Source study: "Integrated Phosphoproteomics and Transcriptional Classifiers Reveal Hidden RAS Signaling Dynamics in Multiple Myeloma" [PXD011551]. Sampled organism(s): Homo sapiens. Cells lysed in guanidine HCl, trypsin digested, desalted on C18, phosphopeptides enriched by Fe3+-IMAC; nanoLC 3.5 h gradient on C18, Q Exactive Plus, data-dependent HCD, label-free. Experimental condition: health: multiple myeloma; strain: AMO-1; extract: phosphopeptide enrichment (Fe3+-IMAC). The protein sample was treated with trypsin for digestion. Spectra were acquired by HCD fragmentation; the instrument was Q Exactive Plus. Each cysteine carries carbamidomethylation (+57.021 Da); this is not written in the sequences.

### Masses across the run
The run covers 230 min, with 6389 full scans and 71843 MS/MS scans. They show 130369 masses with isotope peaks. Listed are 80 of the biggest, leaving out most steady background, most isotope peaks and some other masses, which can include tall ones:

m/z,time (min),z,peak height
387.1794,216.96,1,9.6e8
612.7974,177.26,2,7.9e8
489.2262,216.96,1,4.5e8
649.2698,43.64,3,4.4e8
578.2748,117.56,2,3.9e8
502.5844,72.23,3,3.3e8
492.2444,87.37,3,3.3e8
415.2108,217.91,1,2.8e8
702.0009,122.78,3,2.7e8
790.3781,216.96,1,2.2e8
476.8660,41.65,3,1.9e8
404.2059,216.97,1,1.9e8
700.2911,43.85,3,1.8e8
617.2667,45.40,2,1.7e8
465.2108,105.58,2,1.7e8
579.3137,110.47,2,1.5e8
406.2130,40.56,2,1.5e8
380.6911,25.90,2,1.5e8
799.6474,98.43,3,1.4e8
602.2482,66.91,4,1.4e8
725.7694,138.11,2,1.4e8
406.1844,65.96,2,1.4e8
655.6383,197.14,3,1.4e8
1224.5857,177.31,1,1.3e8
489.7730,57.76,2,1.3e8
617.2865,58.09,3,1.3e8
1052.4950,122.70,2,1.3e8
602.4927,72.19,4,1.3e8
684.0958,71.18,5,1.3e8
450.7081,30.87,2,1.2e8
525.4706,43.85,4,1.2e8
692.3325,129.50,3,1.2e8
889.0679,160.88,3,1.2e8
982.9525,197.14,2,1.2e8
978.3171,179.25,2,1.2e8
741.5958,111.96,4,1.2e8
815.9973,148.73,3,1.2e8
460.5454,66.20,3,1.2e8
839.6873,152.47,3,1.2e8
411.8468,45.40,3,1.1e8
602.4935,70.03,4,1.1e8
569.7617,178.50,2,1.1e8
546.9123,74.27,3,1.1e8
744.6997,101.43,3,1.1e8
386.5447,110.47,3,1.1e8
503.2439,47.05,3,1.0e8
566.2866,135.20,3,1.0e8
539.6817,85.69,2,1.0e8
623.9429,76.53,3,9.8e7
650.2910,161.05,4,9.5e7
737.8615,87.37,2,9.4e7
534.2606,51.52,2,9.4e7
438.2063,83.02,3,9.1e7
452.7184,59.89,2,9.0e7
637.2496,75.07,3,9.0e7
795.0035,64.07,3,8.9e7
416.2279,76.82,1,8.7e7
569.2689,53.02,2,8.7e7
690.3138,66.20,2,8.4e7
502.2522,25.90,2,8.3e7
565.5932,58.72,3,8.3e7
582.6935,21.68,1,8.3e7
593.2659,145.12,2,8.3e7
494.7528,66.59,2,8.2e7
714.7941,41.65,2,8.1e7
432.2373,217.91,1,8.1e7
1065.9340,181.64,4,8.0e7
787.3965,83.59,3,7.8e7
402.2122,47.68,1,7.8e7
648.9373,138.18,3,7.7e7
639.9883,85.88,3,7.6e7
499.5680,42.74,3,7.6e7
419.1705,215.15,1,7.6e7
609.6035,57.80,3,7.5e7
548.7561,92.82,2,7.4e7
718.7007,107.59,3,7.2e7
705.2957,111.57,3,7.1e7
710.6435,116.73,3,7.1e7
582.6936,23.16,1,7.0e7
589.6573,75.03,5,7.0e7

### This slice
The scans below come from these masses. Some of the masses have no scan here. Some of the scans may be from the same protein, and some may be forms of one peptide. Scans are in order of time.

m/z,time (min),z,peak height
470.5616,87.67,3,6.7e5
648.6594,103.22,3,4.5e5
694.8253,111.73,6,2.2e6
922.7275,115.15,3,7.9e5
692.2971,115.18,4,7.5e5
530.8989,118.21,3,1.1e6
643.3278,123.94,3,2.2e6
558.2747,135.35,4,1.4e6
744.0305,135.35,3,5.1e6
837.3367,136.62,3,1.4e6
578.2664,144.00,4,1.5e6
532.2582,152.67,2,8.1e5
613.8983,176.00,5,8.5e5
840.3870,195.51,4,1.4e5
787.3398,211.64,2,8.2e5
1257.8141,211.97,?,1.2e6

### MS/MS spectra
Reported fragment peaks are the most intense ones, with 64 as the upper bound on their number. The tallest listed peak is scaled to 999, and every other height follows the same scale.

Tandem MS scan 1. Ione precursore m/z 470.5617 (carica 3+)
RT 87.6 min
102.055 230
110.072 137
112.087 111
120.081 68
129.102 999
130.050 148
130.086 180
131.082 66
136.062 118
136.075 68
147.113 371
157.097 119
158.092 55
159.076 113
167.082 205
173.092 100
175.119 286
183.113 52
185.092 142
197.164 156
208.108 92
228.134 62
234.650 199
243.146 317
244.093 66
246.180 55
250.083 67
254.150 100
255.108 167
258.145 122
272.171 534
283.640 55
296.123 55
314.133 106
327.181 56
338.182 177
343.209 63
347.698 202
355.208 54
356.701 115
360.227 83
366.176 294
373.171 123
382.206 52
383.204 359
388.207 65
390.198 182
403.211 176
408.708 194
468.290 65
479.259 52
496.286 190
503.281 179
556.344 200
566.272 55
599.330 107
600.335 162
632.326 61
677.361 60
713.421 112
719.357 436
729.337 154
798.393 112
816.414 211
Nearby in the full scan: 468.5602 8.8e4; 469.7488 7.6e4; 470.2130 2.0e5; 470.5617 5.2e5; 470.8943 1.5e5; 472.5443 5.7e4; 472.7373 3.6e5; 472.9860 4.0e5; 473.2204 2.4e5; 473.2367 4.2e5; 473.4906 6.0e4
Matched peaks:
147.113 → y1
390.198 → y3
503.281 → y4
632.326 → y5
719.357 → y6
816.414 → y7
408.708 → y7++
243.146 → b2
129.102 → y1-H2O
130.086 → y1-NH3
258.145 → y2-H2O
373.171 → y3-NH3
798.393 → y7-H2O
383.204 → b4-H3PO4
496.286 → b5-H3PO4
296.123 → int. PSE-H2O
314.133 → int. PSE
102.055 → imm E
Suggested sequence: KNS(ph)AIPSELNEK
Probability: 99%

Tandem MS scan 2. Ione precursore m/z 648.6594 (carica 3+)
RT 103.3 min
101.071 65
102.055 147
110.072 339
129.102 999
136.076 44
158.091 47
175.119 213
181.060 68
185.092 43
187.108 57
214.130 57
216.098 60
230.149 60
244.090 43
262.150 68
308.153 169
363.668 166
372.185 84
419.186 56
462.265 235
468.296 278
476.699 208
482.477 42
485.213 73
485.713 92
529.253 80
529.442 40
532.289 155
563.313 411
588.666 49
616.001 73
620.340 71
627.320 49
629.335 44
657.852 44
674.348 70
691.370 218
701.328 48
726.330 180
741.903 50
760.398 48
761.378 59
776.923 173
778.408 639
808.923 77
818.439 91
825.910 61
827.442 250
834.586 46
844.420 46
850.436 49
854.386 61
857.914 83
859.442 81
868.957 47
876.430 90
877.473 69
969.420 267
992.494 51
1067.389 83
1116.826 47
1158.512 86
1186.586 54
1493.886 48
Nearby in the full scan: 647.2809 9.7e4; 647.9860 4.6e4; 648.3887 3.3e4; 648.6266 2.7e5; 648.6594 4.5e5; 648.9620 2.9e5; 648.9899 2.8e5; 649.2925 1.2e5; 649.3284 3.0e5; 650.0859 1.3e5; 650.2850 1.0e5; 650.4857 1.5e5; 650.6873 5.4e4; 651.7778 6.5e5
Matched peaks:
175.119 → y1
532.289 → y4
701.328 → y12++
857.914 → y15++
230.149 → b2
158.091 → y1-NH3
808.923 → y15-H3PO4++
825.910 → y15-CH4SO++
859.442 → y16-H3PO4++
657.852 → b13-H3PO4++
876.430 → b16-H2O++
616.001 → precursor-H3PO4+++
627.320 → precursor-CH4SO+++
102.055 → imm E
Suggested sequence: KTAEISSTALRSS(ph)PIM(ox)R
Probability: 40%
Close rivals: KTAEIS(ph)STALRSSPIM(ox)R - 15%; KTAEISS(ph)TALRSSPIM(ox)R - 15%; KTAEISSTALRS(ph)SPIM(ox)R - 10%
Localization is not certain.

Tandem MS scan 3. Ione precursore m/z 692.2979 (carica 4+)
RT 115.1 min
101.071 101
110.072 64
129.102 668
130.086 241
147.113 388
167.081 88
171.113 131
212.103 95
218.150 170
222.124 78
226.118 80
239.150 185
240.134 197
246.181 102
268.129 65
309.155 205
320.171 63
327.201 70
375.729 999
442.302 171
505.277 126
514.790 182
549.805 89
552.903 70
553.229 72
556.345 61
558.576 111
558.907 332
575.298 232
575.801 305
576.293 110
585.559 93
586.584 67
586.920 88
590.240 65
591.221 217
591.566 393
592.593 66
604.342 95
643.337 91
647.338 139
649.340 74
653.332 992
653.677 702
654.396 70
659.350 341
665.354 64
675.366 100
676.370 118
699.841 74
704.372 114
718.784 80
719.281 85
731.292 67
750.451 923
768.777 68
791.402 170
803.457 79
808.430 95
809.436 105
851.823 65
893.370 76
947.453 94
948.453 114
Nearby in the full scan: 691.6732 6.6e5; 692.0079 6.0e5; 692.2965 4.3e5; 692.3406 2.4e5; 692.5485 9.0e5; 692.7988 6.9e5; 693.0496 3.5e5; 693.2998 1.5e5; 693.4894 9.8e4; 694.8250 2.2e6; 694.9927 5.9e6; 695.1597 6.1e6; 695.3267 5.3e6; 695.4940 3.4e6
Matched peaks:
147.113 → y1
246.181 → y2
442.302 → y4
556.345 → y5
327.201 → y6++
750.451 → y7
375.729 → y7++
129.102 → y1-H2O
130.086 → y1-NH3
239.150 → b2-H2O
240.134 → b2-NH3
101.071 → a1
309.155 → int. PPN
505.277 → int. PPNPV
604.342 → int. PPNPVV
110.072 → imm H
Suggested sequence: QKSNS(ph)QSDSHDEEVS(ph)PTPPNPVVK
Probability: 15%
Close rivals: QKSNSQS(ph)DSHDEEVS(ph)PTPPNPVVK - 10%; QKS(ph)NSQSDSHDEEVS(ph)PTPPNPVVK - 10%; QKSNSQSDS(ph)HDEEVS(ph)PTPPNPVVK - 10%
Localization is not certain.

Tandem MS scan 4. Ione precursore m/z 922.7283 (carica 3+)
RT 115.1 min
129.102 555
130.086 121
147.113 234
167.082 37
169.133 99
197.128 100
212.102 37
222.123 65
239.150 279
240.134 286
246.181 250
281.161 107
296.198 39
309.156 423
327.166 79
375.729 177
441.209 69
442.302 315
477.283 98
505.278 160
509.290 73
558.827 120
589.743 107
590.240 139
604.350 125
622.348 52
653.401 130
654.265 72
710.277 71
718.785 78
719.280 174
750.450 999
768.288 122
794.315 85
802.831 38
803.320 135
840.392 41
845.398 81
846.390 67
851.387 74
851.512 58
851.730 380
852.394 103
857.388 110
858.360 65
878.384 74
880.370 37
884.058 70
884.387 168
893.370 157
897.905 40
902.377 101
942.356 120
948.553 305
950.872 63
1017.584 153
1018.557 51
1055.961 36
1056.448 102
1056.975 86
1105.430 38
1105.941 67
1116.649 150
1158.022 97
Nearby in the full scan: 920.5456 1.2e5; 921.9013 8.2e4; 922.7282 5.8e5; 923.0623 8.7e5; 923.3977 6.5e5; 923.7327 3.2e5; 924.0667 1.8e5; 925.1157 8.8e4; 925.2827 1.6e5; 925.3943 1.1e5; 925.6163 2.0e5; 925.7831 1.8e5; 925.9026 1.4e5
Matched peaks:
147.113 → y1
246.181 → y2
442.302 → y4
653.401 → y6
750.450 → y7
375.729 → y7++
948.553 → y9
129.102 → y1-H2O
130.086 → y1-NH3
509.290 → y10-H3PO4++
1116.649 → y11-H3PO4
558.827 → y11-H3PO4++
239.150 → b2-H2O
240.134 → b2-NH3
327.166 → b3-NH3
441.209 → b4-NH3
858.360 → b8-NH3
169.133 → int. PV-CO
197.128 → int. PV
212.102 → int. PN
296.198 → int. PVV
309.156 → int. PPN
505.278 → int. PPNPV
604.350 → int. PPNPVV
Suggested sequence: QKSNSQSDS(ph)HDEEVS(ph)PTPPNPVVK
Probability: 60%
Close rivals: QKSNS(ph)QSDSHDEEVS(ph)PTPPNPVVK - 20%; QKSNSQS(ph)DSHDEEVS(ph)PTPPNPVVK - 10%
Localization is not certain.

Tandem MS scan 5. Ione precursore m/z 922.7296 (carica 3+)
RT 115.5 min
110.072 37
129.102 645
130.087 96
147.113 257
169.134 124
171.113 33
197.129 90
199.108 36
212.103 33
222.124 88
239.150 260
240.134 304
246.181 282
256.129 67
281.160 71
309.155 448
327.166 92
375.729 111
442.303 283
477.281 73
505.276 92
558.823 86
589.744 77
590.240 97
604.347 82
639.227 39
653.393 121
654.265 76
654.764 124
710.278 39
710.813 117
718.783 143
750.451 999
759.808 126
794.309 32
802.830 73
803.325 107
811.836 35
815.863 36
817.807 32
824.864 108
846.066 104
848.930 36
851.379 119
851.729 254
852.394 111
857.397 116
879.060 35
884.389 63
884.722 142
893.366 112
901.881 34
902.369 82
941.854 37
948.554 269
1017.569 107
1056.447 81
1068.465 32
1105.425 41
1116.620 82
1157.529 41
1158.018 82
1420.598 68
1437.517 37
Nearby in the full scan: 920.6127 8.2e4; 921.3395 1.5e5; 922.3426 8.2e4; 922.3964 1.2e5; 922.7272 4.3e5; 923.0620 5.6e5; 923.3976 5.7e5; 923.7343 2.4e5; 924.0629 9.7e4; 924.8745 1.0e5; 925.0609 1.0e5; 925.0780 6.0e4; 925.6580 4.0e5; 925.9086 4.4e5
Matched peaks:
147.113 → y1
246.181 → y2
442.303 → y4
653.393 → y6
750.451 → y7
375.729 → y7++
948.554 → y9
129.102 → y1-H2O
130.087 → y1-NH3
1017.569 → y10-H3PO4
558.823 → y11-H3PO4++
239.150 → b2-H2O
240.134 → b2-NH3
327.166 → b3-NH3
639.227 → b11-NH3++
817.807 → b14-NH3++
169.134 → int. PV-CO
171.113 → int. PT-CO
197.129 → int. PV
199.108 → int. PT
212.103 → int. PN
309.155 → int. PPN
505.276 → int. PPNPV
604.347 → int. PPNPVV
110.072 → imm H
Suggested sequence: QKSNS(ph)QSDSHDEEVS(ph)PTPPNPVVK
Probability: 35%
Close rivals: QKSNSQS(ph)DSHDEEVS(ph)PTPPNPVVK - 20%; QKSNSQSDS(ph)HDEEVS(ph)PTPPNPVVK - 20%; QKS(ph)NSQSDSHDEEVS(ph)PTPPNPVVK - 5%
Localization is not certain.

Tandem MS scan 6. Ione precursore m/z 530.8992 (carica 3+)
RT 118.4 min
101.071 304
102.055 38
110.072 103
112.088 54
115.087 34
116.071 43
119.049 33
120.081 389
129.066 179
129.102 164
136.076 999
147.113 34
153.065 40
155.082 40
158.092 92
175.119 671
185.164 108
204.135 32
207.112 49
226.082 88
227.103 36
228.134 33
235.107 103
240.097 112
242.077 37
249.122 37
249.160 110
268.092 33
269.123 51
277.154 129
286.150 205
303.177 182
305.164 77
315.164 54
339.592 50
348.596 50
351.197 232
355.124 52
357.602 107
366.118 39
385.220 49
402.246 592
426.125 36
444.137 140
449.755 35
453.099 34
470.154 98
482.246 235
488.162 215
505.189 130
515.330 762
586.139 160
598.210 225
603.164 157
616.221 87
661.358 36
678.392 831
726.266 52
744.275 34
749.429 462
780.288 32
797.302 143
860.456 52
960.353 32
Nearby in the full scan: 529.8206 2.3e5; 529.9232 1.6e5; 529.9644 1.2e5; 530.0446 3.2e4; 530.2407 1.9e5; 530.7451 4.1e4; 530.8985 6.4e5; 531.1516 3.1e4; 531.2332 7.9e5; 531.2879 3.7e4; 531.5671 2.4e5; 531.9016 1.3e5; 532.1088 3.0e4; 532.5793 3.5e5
Matched peaks:
175.119 → y1
303.177 → y2
402.246 → y3
515.330 → y4
678.392 → y5
749.429 → y6
586.139 → b5
158.092 → y1-NH3
286.150 → y2-NH3
385.220 → y3-NH3
860.456 → y7-NH3
453.099 → b4-H2O
488.162 → b5-H3PO4
616.221 → b6-H3PO4
744.275 → b7-H3PO4
207.112 → int. AY-CO
228.134 → int. VQ
235.107 → int. AY
249.160 → int. YL-CO
277.154 → int. YL
101.071 → imm Q
112.088 → imm R-NH3
136.076 → imm Y
Suggested sequence: TS(ph)DSDQQAYLVQR
Probability: 50%
Close rivals: TSDS(ph)DQQAYLVQR - 30%; T(ph)SDSDQQAYLVQR - 20%
Localization is not certain.

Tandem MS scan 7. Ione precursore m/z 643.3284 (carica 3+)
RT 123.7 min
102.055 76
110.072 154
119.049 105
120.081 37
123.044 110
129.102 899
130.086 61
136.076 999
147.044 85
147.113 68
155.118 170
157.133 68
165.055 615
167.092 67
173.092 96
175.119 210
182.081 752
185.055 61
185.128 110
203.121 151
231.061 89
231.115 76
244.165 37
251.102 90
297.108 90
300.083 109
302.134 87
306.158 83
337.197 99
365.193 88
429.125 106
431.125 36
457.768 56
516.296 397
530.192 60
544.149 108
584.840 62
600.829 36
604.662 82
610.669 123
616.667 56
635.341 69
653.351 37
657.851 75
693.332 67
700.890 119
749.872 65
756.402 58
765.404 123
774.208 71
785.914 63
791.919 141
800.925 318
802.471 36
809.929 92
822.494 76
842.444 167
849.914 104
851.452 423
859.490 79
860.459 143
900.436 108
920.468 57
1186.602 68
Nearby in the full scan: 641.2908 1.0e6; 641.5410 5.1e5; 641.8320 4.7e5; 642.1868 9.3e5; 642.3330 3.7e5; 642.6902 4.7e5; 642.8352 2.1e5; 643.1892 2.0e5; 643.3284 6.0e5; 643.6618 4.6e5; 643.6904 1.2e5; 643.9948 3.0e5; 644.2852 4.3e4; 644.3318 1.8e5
Matched peaks:
175.119 → y1
306.158 → y2
516.296 → y4
693.332 → y12++
749.872 → y13++
849.914 → y15++
900.436 → y16++
600.829 → y11-H3PO4++
700.890 → y13-H3PO4++
765.404 → y14-H3PO4++
800.925 → y15-H3PO4++
851.452 → y16-H3PO4++
657.851 → b13-H3PO4++
610.669 → precursor-H3PO4+++
302.134 → int. TAE
102.055 → imm E
Suggested sequence: KTAEISSTALRSS(ph)PIMR
Probability: 70%
Close rivals: KTAEISSTALRS(ph)SPIMR - 15%; KTAEISS(ph)TALRSSPIMR - 10%; KTAEISST(ph)ALRSSPIMR - 5%
Localization is not certain.

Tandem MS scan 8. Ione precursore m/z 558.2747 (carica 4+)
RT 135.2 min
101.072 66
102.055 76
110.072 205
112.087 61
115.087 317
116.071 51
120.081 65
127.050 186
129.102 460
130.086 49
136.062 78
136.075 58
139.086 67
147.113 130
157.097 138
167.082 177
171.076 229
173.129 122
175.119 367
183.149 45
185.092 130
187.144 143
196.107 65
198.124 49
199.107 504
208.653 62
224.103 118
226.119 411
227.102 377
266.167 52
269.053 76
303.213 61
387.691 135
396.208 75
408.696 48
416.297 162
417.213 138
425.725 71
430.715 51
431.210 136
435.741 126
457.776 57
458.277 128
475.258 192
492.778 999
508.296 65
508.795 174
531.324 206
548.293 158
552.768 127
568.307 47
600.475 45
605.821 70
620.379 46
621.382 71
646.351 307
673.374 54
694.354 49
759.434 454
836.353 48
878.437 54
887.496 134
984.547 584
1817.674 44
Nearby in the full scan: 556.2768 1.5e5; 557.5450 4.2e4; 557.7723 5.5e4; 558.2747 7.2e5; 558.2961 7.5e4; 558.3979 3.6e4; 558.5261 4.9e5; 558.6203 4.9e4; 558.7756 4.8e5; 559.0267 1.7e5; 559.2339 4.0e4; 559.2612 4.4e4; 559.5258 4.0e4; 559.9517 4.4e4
Matched peaks:
175.119 → y1
303.213 → y2
416.297 → y3
208.653 → y3++
531.324 → y4
266.167 → y4++
646.351 → y5
759.434 → y6
887.496 → y7
984.547 → y8
492.778 → y8++
605.821 → y10++
269.053 → b2
836.353 → b7
435.741 → y7-NH3++
548.293 → y9-H2O++
171.076 → b2-H3PO4
157.097 → int. PS-CO
167.082 → int. PS-H2O
185.092 → int. PS
198.124 → int. PQ-CO
199.107 → int. PE-CO
226.119 → int. PQ
227.102 → int. PE
568.307 → int. PLKDN
101.072 → imm Q
102.055 → imm E
112.087 → imm R-NH3
Suggested sequence: TS(ph)PLKDNPSPEPQLDDIKR
Probability: 95%

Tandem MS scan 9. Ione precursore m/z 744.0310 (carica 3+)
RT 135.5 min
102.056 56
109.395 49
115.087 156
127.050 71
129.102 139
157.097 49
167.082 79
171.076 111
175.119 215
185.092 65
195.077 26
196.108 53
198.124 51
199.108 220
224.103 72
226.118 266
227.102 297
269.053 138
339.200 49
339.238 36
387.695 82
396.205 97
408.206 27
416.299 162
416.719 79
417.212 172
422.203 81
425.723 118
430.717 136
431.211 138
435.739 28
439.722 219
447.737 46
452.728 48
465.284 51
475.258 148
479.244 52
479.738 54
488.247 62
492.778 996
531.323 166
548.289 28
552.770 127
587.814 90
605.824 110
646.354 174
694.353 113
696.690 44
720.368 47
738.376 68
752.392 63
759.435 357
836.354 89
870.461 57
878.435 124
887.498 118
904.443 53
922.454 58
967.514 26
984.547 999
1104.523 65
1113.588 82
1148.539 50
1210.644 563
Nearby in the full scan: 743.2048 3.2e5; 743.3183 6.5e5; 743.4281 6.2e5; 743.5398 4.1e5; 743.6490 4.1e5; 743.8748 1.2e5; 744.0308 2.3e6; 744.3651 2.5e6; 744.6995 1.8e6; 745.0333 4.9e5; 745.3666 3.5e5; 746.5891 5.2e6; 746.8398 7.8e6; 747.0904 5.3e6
Same neutral mass as scan 8, at another charge and at about the same time. The peaks in common include scan 8's y3, y4, y5, y6, y7, y8, y8++ and y10++.
Matched peaks:
175.119 → y1
416.299 → y3
531.323 → y4
646.354 → y5
759.435 → y6
887.498 → y7
984.547 → y8
492.778 → y8++
1113.588 → y9
1210.644 → y10
605.824 → y10++
269.053 → b2
836.354 → b7
870.461 → y7-NH3
435.739 → y7-NH3++
967.514 → y8-NH3
548.289 → y9-H2O++
171.076 → b2-H3PO4
738.376 → b7-H3PO4
922.454 → b9-H3PO4
157.097 → int. PS-CO
167.082 → int. PS-H2O
185.092 → int. PS
198.124 → int. PQ-CO
199.108 → int. PE-CO
226.118 → int. PQ
227.102 → int. PE
339.200 → int. PQL
339.238 → int. PLK
102.056 → imm E
Suggested sequence: TS(ph)PLKDNPSPEPQLDDIKR
Probability: 98%

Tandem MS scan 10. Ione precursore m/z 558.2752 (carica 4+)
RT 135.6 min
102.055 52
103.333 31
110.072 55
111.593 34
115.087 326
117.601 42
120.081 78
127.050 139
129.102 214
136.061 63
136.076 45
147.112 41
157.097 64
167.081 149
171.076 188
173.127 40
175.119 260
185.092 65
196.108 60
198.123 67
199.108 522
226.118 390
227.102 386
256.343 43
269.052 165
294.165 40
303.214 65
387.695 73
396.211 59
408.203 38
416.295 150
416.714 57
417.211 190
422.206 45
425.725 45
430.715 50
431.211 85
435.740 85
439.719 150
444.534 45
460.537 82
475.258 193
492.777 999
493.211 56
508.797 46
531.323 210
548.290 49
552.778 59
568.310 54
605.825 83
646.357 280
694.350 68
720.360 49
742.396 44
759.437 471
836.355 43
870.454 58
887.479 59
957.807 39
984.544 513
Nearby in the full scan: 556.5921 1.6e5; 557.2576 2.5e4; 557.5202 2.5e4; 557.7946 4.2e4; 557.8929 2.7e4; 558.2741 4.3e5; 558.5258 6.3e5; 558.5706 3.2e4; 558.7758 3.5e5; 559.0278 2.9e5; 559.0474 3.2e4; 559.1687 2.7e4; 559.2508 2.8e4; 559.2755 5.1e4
The same neutral mass as scan 9, at another charge and at about the same time. Recurring here: that scan's y3, y4, y5, y6, y7, y8, y8++ and y10++.
Matched peaks:
175.119 → y1
303.214 → y2
416.295 → y3
531.323 → y4
646.357 → y5
759.437 → y6
887.479 → y7
984.544 → y8
492.777 → y8++
605.825 → y10++
269.052 → b2
836.355 → b7
870.454 → y7-NH3
435.740 → y7-NH3++
548.290 → y9-H2O++
171.076 → b2-H3PO4
157.097 → int. PS-CO
167.081 → int. PS-H2O
185.092 → int. PS
198.123 → int. PQ-CO
199.108 → int. PE-CO
226.118 → int. PQ
227.102 → int. PE
568.310 → int. PLKDN
102.055 → imm E
Suggested sequence: TS(ph)PLKDNPSPEPQLDDIKR
Probability: 95%

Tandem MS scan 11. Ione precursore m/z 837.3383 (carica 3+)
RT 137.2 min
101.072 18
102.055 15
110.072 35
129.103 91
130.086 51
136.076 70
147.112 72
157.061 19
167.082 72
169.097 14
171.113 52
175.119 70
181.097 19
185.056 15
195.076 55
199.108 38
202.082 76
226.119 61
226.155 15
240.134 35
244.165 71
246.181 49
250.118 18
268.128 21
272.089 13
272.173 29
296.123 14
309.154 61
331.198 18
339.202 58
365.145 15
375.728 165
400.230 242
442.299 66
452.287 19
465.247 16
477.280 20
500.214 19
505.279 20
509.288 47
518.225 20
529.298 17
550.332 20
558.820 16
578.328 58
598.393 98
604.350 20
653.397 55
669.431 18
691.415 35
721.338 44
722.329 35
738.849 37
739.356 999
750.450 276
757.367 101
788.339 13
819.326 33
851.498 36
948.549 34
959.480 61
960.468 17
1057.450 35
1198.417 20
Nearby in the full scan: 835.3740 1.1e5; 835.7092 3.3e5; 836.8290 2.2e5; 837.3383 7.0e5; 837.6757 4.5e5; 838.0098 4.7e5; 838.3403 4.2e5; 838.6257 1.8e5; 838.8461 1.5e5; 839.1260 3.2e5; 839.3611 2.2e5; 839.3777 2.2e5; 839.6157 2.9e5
Matched peaks:
147.112 → y1
246.181 → y2
442.299 → y4
653.397 → y6
750.450 → y7
375.728 → y7++
851.498 → y8
948.549 → y9
202.082 → b2
129.103 → y1-H2O
130.086 → y1-NH3
509.288 → y10-H3PO4++
558.820 → y11-H3PO4++
185.056 → b2-NH3
272.089 → b3-NH3
1198.417 → b11-H3PO4
309.154 → int. PPN
505.279 → int. PPNPV
101.072 → imm Q
102.055 → imm E
110.072 → imm H
Suggested sequence: SNSQS(ph)DSHDEEVS(ph)PTPPNPVVK
Probability: 40%
Close rivals: SNS(ph)QSDSHDEEVS(ph)PTPPNPVVK - 25%; SNSQSDS(ph)HDEEVS(ph)PTPPNPVVK - 25%
Localization is not certain.

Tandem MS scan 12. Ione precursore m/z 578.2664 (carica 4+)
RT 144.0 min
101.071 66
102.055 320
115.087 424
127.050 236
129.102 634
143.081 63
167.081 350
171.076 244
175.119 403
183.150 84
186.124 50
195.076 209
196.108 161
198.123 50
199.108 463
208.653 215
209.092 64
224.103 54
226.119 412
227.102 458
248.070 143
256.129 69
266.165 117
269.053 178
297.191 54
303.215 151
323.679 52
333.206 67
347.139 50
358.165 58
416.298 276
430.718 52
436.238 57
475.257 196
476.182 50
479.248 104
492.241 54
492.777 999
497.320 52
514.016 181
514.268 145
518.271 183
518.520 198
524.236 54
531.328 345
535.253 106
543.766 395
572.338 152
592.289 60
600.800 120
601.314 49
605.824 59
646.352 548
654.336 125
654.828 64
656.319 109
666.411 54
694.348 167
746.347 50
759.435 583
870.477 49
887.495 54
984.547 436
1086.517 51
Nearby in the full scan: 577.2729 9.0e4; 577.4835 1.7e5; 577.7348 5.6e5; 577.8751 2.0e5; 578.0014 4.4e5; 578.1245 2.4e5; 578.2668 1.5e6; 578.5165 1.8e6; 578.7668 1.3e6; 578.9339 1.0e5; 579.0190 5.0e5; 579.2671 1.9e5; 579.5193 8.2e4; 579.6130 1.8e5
Compared with scan 10, the neutral mass is about 79.96 Da heavier. The peaks in common include scan 10's y3, y4, y5, y6, y7, y8, y8++ and y10++.
Matched peaks:
175.119 → y1
303.215 → y2
416.298 → y3
208.653 → y3++
531.328 → y4
266.165 → y4++
646.352 → y5
323.679 → y5++
759.435 → y6
887.495 → y7
984.547 → y8
492.777 → y8++
605.824 → y10++
492.241 → y12+++
269.053 → b2
171.076 → b2-H3PO4
101.071 → imm Q
102.055 → imm E
Suggested sequence: TS(ph)PLKDNPS(ph)PEPQLDDIKR
Probability: 95%

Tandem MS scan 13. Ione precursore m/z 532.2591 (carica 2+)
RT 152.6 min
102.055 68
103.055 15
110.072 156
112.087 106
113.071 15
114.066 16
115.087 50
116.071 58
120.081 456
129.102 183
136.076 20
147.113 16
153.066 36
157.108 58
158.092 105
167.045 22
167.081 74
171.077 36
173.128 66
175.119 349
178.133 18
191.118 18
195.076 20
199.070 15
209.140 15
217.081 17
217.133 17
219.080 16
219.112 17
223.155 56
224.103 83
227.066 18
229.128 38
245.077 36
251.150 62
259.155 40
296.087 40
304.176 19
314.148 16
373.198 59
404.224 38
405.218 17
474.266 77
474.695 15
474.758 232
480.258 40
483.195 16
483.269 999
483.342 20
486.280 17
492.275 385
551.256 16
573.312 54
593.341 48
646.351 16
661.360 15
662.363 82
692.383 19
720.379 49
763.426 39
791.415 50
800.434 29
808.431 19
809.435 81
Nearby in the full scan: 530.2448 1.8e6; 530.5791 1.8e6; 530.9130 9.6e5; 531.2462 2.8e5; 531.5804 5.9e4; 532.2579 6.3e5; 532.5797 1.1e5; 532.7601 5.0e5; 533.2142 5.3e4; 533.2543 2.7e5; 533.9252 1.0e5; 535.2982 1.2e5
Matched peaks:
175.119 → y1
480.258 → y4
593.341 → y5
304.176 → b2
157.108 → y1-H2O
158.092 → y1-NH3
229.128 → y2-NH3
662.363 → y6-H3PO4
809.435 → y7-H3PO4
405.218 → y7-H3PO4++
373.198 → b3-H3PO4
486.280 → b4-H3PO4
573.312 → b5-H3PO4
720.379 → b6-H3PO4
791.415 → b7-H3PO4
483.269 → precursor-H3PO4++
191.118 → int. FA-CO
219.112 → int. FA
112.087 → imm R-NH3
120.081 → imm F
Suggested sequence: RFS(ph)ISFAR
Probability: 99%

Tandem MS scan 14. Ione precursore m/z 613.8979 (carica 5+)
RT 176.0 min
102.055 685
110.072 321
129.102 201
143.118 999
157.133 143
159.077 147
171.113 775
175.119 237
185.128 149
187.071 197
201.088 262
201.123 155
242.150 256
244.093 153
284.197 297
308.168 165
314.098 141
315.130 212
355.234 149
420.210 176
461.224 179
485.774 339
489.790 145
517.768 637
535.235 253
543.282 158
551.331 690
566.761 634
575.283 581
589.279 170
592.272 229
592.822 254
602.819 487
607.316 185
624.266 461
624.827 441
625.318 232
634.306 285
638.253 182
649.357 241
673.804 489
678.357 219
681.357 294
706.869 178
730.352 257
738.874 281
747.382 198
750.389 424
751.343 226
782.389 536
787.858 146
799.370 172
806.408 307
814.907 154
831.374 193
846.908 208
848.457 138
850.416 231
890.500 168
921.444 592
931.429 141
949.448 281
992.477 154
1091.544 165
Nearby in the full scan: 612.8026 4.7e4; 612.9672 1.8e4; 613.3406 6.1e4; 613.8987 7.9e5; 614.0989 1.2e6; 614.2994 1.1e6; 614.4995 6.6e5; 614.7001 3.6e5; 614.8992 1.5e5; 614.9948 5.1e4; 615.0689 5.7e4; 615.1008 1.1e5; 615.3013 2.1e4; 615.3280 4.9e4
Matched peaks:
175.119 → y1
308.168 → y5++
566.761 → y9++
624.266 → y10++
673.804 → y11++
730.352 → y12++
787.858 → y13++
831.374 → y14++
931.429 → y16++
171.113 → b2
284.197 → b3
355.234 → b4
890.500 → b9
602.819 → b12++
551.331 → y5-CH4SO
517.768 → y9-H3PO4++
575.283 → y10-H3PO4++
592.272 → y10-CH4SO++
681.357 → y12-H3PO4++
738.874 → y13-H3PO4++
782.389 → y14-H3PO4++
846.908 → y15-H3PO4++
143.118 → a2
157.133 → int. IA-CO
159.077 → int. GE-CO
185.128 → int. IA
187.071 → int. GE
201.088 → int. EA
242.150 → int. GIA
244.093 → int. QD
315.130 → int. AQD
102.055 → imm E
110.072 → imm H
Suggested sequence: LGIAVIHGEAQDAESDLVDGRHS(ph)PPM(ox)VR
Probability: 99%

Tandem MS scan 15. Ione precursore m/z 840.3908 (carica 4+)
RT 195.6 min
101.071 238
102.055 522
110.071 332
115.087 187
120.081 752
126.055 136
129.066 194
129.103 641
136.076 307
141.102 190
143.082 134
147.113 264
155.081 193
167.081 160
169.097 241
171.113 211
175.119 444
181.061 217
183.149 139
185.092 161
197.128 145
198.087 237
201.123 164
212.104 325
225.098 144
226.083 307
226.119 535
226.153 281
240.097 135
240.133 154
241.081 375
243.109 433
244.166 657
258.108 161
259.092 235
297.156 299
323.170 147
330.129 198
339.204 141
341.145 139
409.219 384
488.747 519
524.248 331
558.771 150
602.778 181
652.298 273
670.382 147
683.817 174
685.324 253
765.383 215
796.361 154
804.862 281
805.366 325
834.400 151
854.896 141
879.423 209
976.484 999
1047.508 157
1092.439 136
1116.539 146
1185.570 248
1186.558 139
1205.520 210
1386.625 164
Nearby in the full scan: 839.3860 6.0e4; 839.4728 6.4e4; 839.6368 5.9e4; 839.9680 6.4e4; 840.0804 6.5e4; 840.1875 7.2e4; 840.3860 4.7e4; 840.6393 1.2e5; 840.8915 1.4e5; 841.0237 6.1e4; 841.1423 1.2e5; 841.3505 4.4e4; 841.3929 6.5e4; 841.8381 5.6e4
Matched peaks:
175.119 → y1
409.219 → y3
524.248 → y4
652.298 → y5
765.383 → y6
879.423 → y7
976.484 → y8
488.747 → y8++
1047.508 → y9
243.109 → b2
685.324 → b13++
1116.539 → y10-H3PO4
558.771 → y10-H3PO4++
225.098 → b2-H2O
226.083 → b2-NH3
1092.439 → b11-NH3
1205.520 → b12-NH3
602.778 → b12-H2O++
101.071 → a1
129.066 → int. AG
141.102 → int. AP-CO
169.097 → int. AP
171.113 → int. GL
201.123 → int. TV
212.104 → int. NP
110.071 → imm H
120.081 → imm F
136.076 → imm Y
Suggested sequence: QNPTVGSHCAGLFSTSVLGGSSS(ph)APNLQDYAR
Probability: 40%
Close rivals: QNPTVGS(ph)HCAGLFSTSVLGGSSSAPNLQDYAR - 10%; QNPTVGSHCAGLFSTS(ph)VLGGSSSAPNLQDYAR - 10%; QNPTVGSHCAGLFS(ph)TSVLGGSSSAPNLQDYAR - 10%
Localization is not certain.

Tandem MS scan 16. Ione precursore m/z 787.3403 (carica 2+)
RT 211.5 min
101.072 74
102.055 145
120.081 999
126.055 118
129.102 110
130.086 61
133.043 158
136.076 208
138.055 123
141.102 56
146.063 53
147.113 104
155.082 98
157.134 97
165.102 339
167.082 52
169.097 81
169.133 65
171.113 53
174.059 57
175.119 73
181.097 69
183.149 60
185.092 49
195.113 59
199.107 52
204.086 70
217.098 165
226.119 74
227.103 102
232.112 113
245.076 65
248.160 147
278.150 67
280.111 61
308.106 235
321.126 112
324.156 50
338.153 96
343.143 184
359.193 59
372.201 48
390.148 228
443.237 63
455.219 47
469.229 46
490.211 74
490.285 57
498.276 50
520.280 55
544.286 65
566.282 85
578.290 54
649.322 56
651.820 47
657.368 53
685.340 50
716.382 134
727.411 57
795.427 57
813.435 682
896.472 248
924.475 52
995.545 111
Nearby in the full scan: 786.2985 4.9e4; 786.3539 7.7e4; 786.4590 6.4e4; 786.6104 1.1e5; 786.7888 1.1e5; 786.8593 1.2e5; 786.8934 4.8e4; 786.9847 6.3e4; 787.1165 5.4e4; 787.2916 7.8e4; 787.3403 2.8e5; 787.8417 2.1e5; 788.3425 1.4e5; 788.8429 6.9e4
Matched peaks:
147.113 → y1
248.160 → y2
490.285 → y4
716.382 → y6
813.435 → y7
174.059 → b1
321.126 → b2
129.102 → y1-H2O
130.086 → y1-NH3
359.193 → y3-H2O
795.427 → y7-H2O
896.472 → y8-H3PO4
995.545 → y9-H3PO4
498.276 → y9-H3PO4++
578.290 → y10-H3PO4++
651.820 → y11-H3PO4++
146.063 → a1
195.113 → int. PP
199.107 → int. PE-CO
227.103 → int. PE
280.111 → int. FC-CO
308.106 → int. FC
324.156 → int. PPE
469.229 → int. PELE
566.282 → int. PPELE
102.055 → imm E
120.081 → imm F
133.043 → imm C(cam)
Suggested sequence: (ac)-MFCVT(ph)PPELETK
Probability: 99%

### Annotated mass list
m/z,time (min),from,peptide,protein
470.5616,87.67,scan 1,KNS(ph)AIPSELNEK,OPTN
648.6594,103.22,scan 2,KTAEISSTALRSS(ph)PIM(ox)R (site uncertain),PPIP5K2
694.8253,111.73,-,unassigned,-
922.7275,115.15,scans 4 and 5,QKSNSQSDS(ph)HDEEVS(ph)PTPPNPVVK (site uncertain),PRKAR1B
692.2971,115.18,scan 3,QKSNS(ph)QSDSHDEEVS(ph)PTPPNPVVK (only a guess),"PRKAR1B, if the peptide is right"
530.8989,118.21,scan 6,TS(ph)DSDQQAYLVQR (site uncertain),OPTN
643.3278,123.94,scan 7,KTAEISSTALRSS(ph)PIMR (site uncertain),PPIP5K2
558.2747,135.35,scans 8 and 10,TS(ph)PLKDNPSPEPQLDDIKR,EAF1
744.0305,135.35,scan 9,TS(ph)PLKDNPSPEPQLDDIKR,EAF1
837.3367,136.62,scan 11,SNSQS(ph)DSHDEEVS(ph)PTPPNPVVK (site uncertain),PRKAR1B
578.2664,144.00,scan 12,TS(ph)PLKDNPS(ph)PEPQLDDIKR,EAF1
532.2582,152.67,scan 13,RFS(ph)ISFAR,PPIP5K2
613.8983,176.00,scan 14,LGIAVIHGEAQDAESDLVDGRHS(ph)PPM(ox)VR,PRPSAP2
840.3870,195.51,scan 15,QNPTVGSHCAGLFSTSVLGGSSS(ph)APNLQDYAR (only a guess),"PPIP5K2, if the peptide is right"
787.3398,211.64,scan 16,(ac)-MFCVT(ph)PPELETK,PRPSAP2
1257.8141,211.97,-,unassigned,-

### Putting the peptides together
- Scans 1 and 6: 2 peptides of Optineurin (OPTN, Q96CV9). These scans cover residues 340-351 and 525-537 of its 577 residues.
- Scans 2, 7 and 13: 2 peptides of Inositol hexakisphosphate and diphosphoinositol-pentakisphosphate kinase 2 (PPIP5K2, O43314). These scans cover residues 1106-1113 and 1160-1176 of its 1243 residues. Scan 15 may belong here too.
- Scans 4, 5 and 11: 2 peptides of cAMP-dependent protein kinase type I-beta regulatory subunit (PRKAR1B, P31321). These scans cover residues 69-92 of its 381 residues. Scan 3 may belong here too.
- Scans 14 and 16: 2 peptides of Phosphoribosyl pyrophosphate synthase-associated protein 2 (PRPSAP2, O60256). These scans cover residues 1-12 and 205-232 of its 369 residues.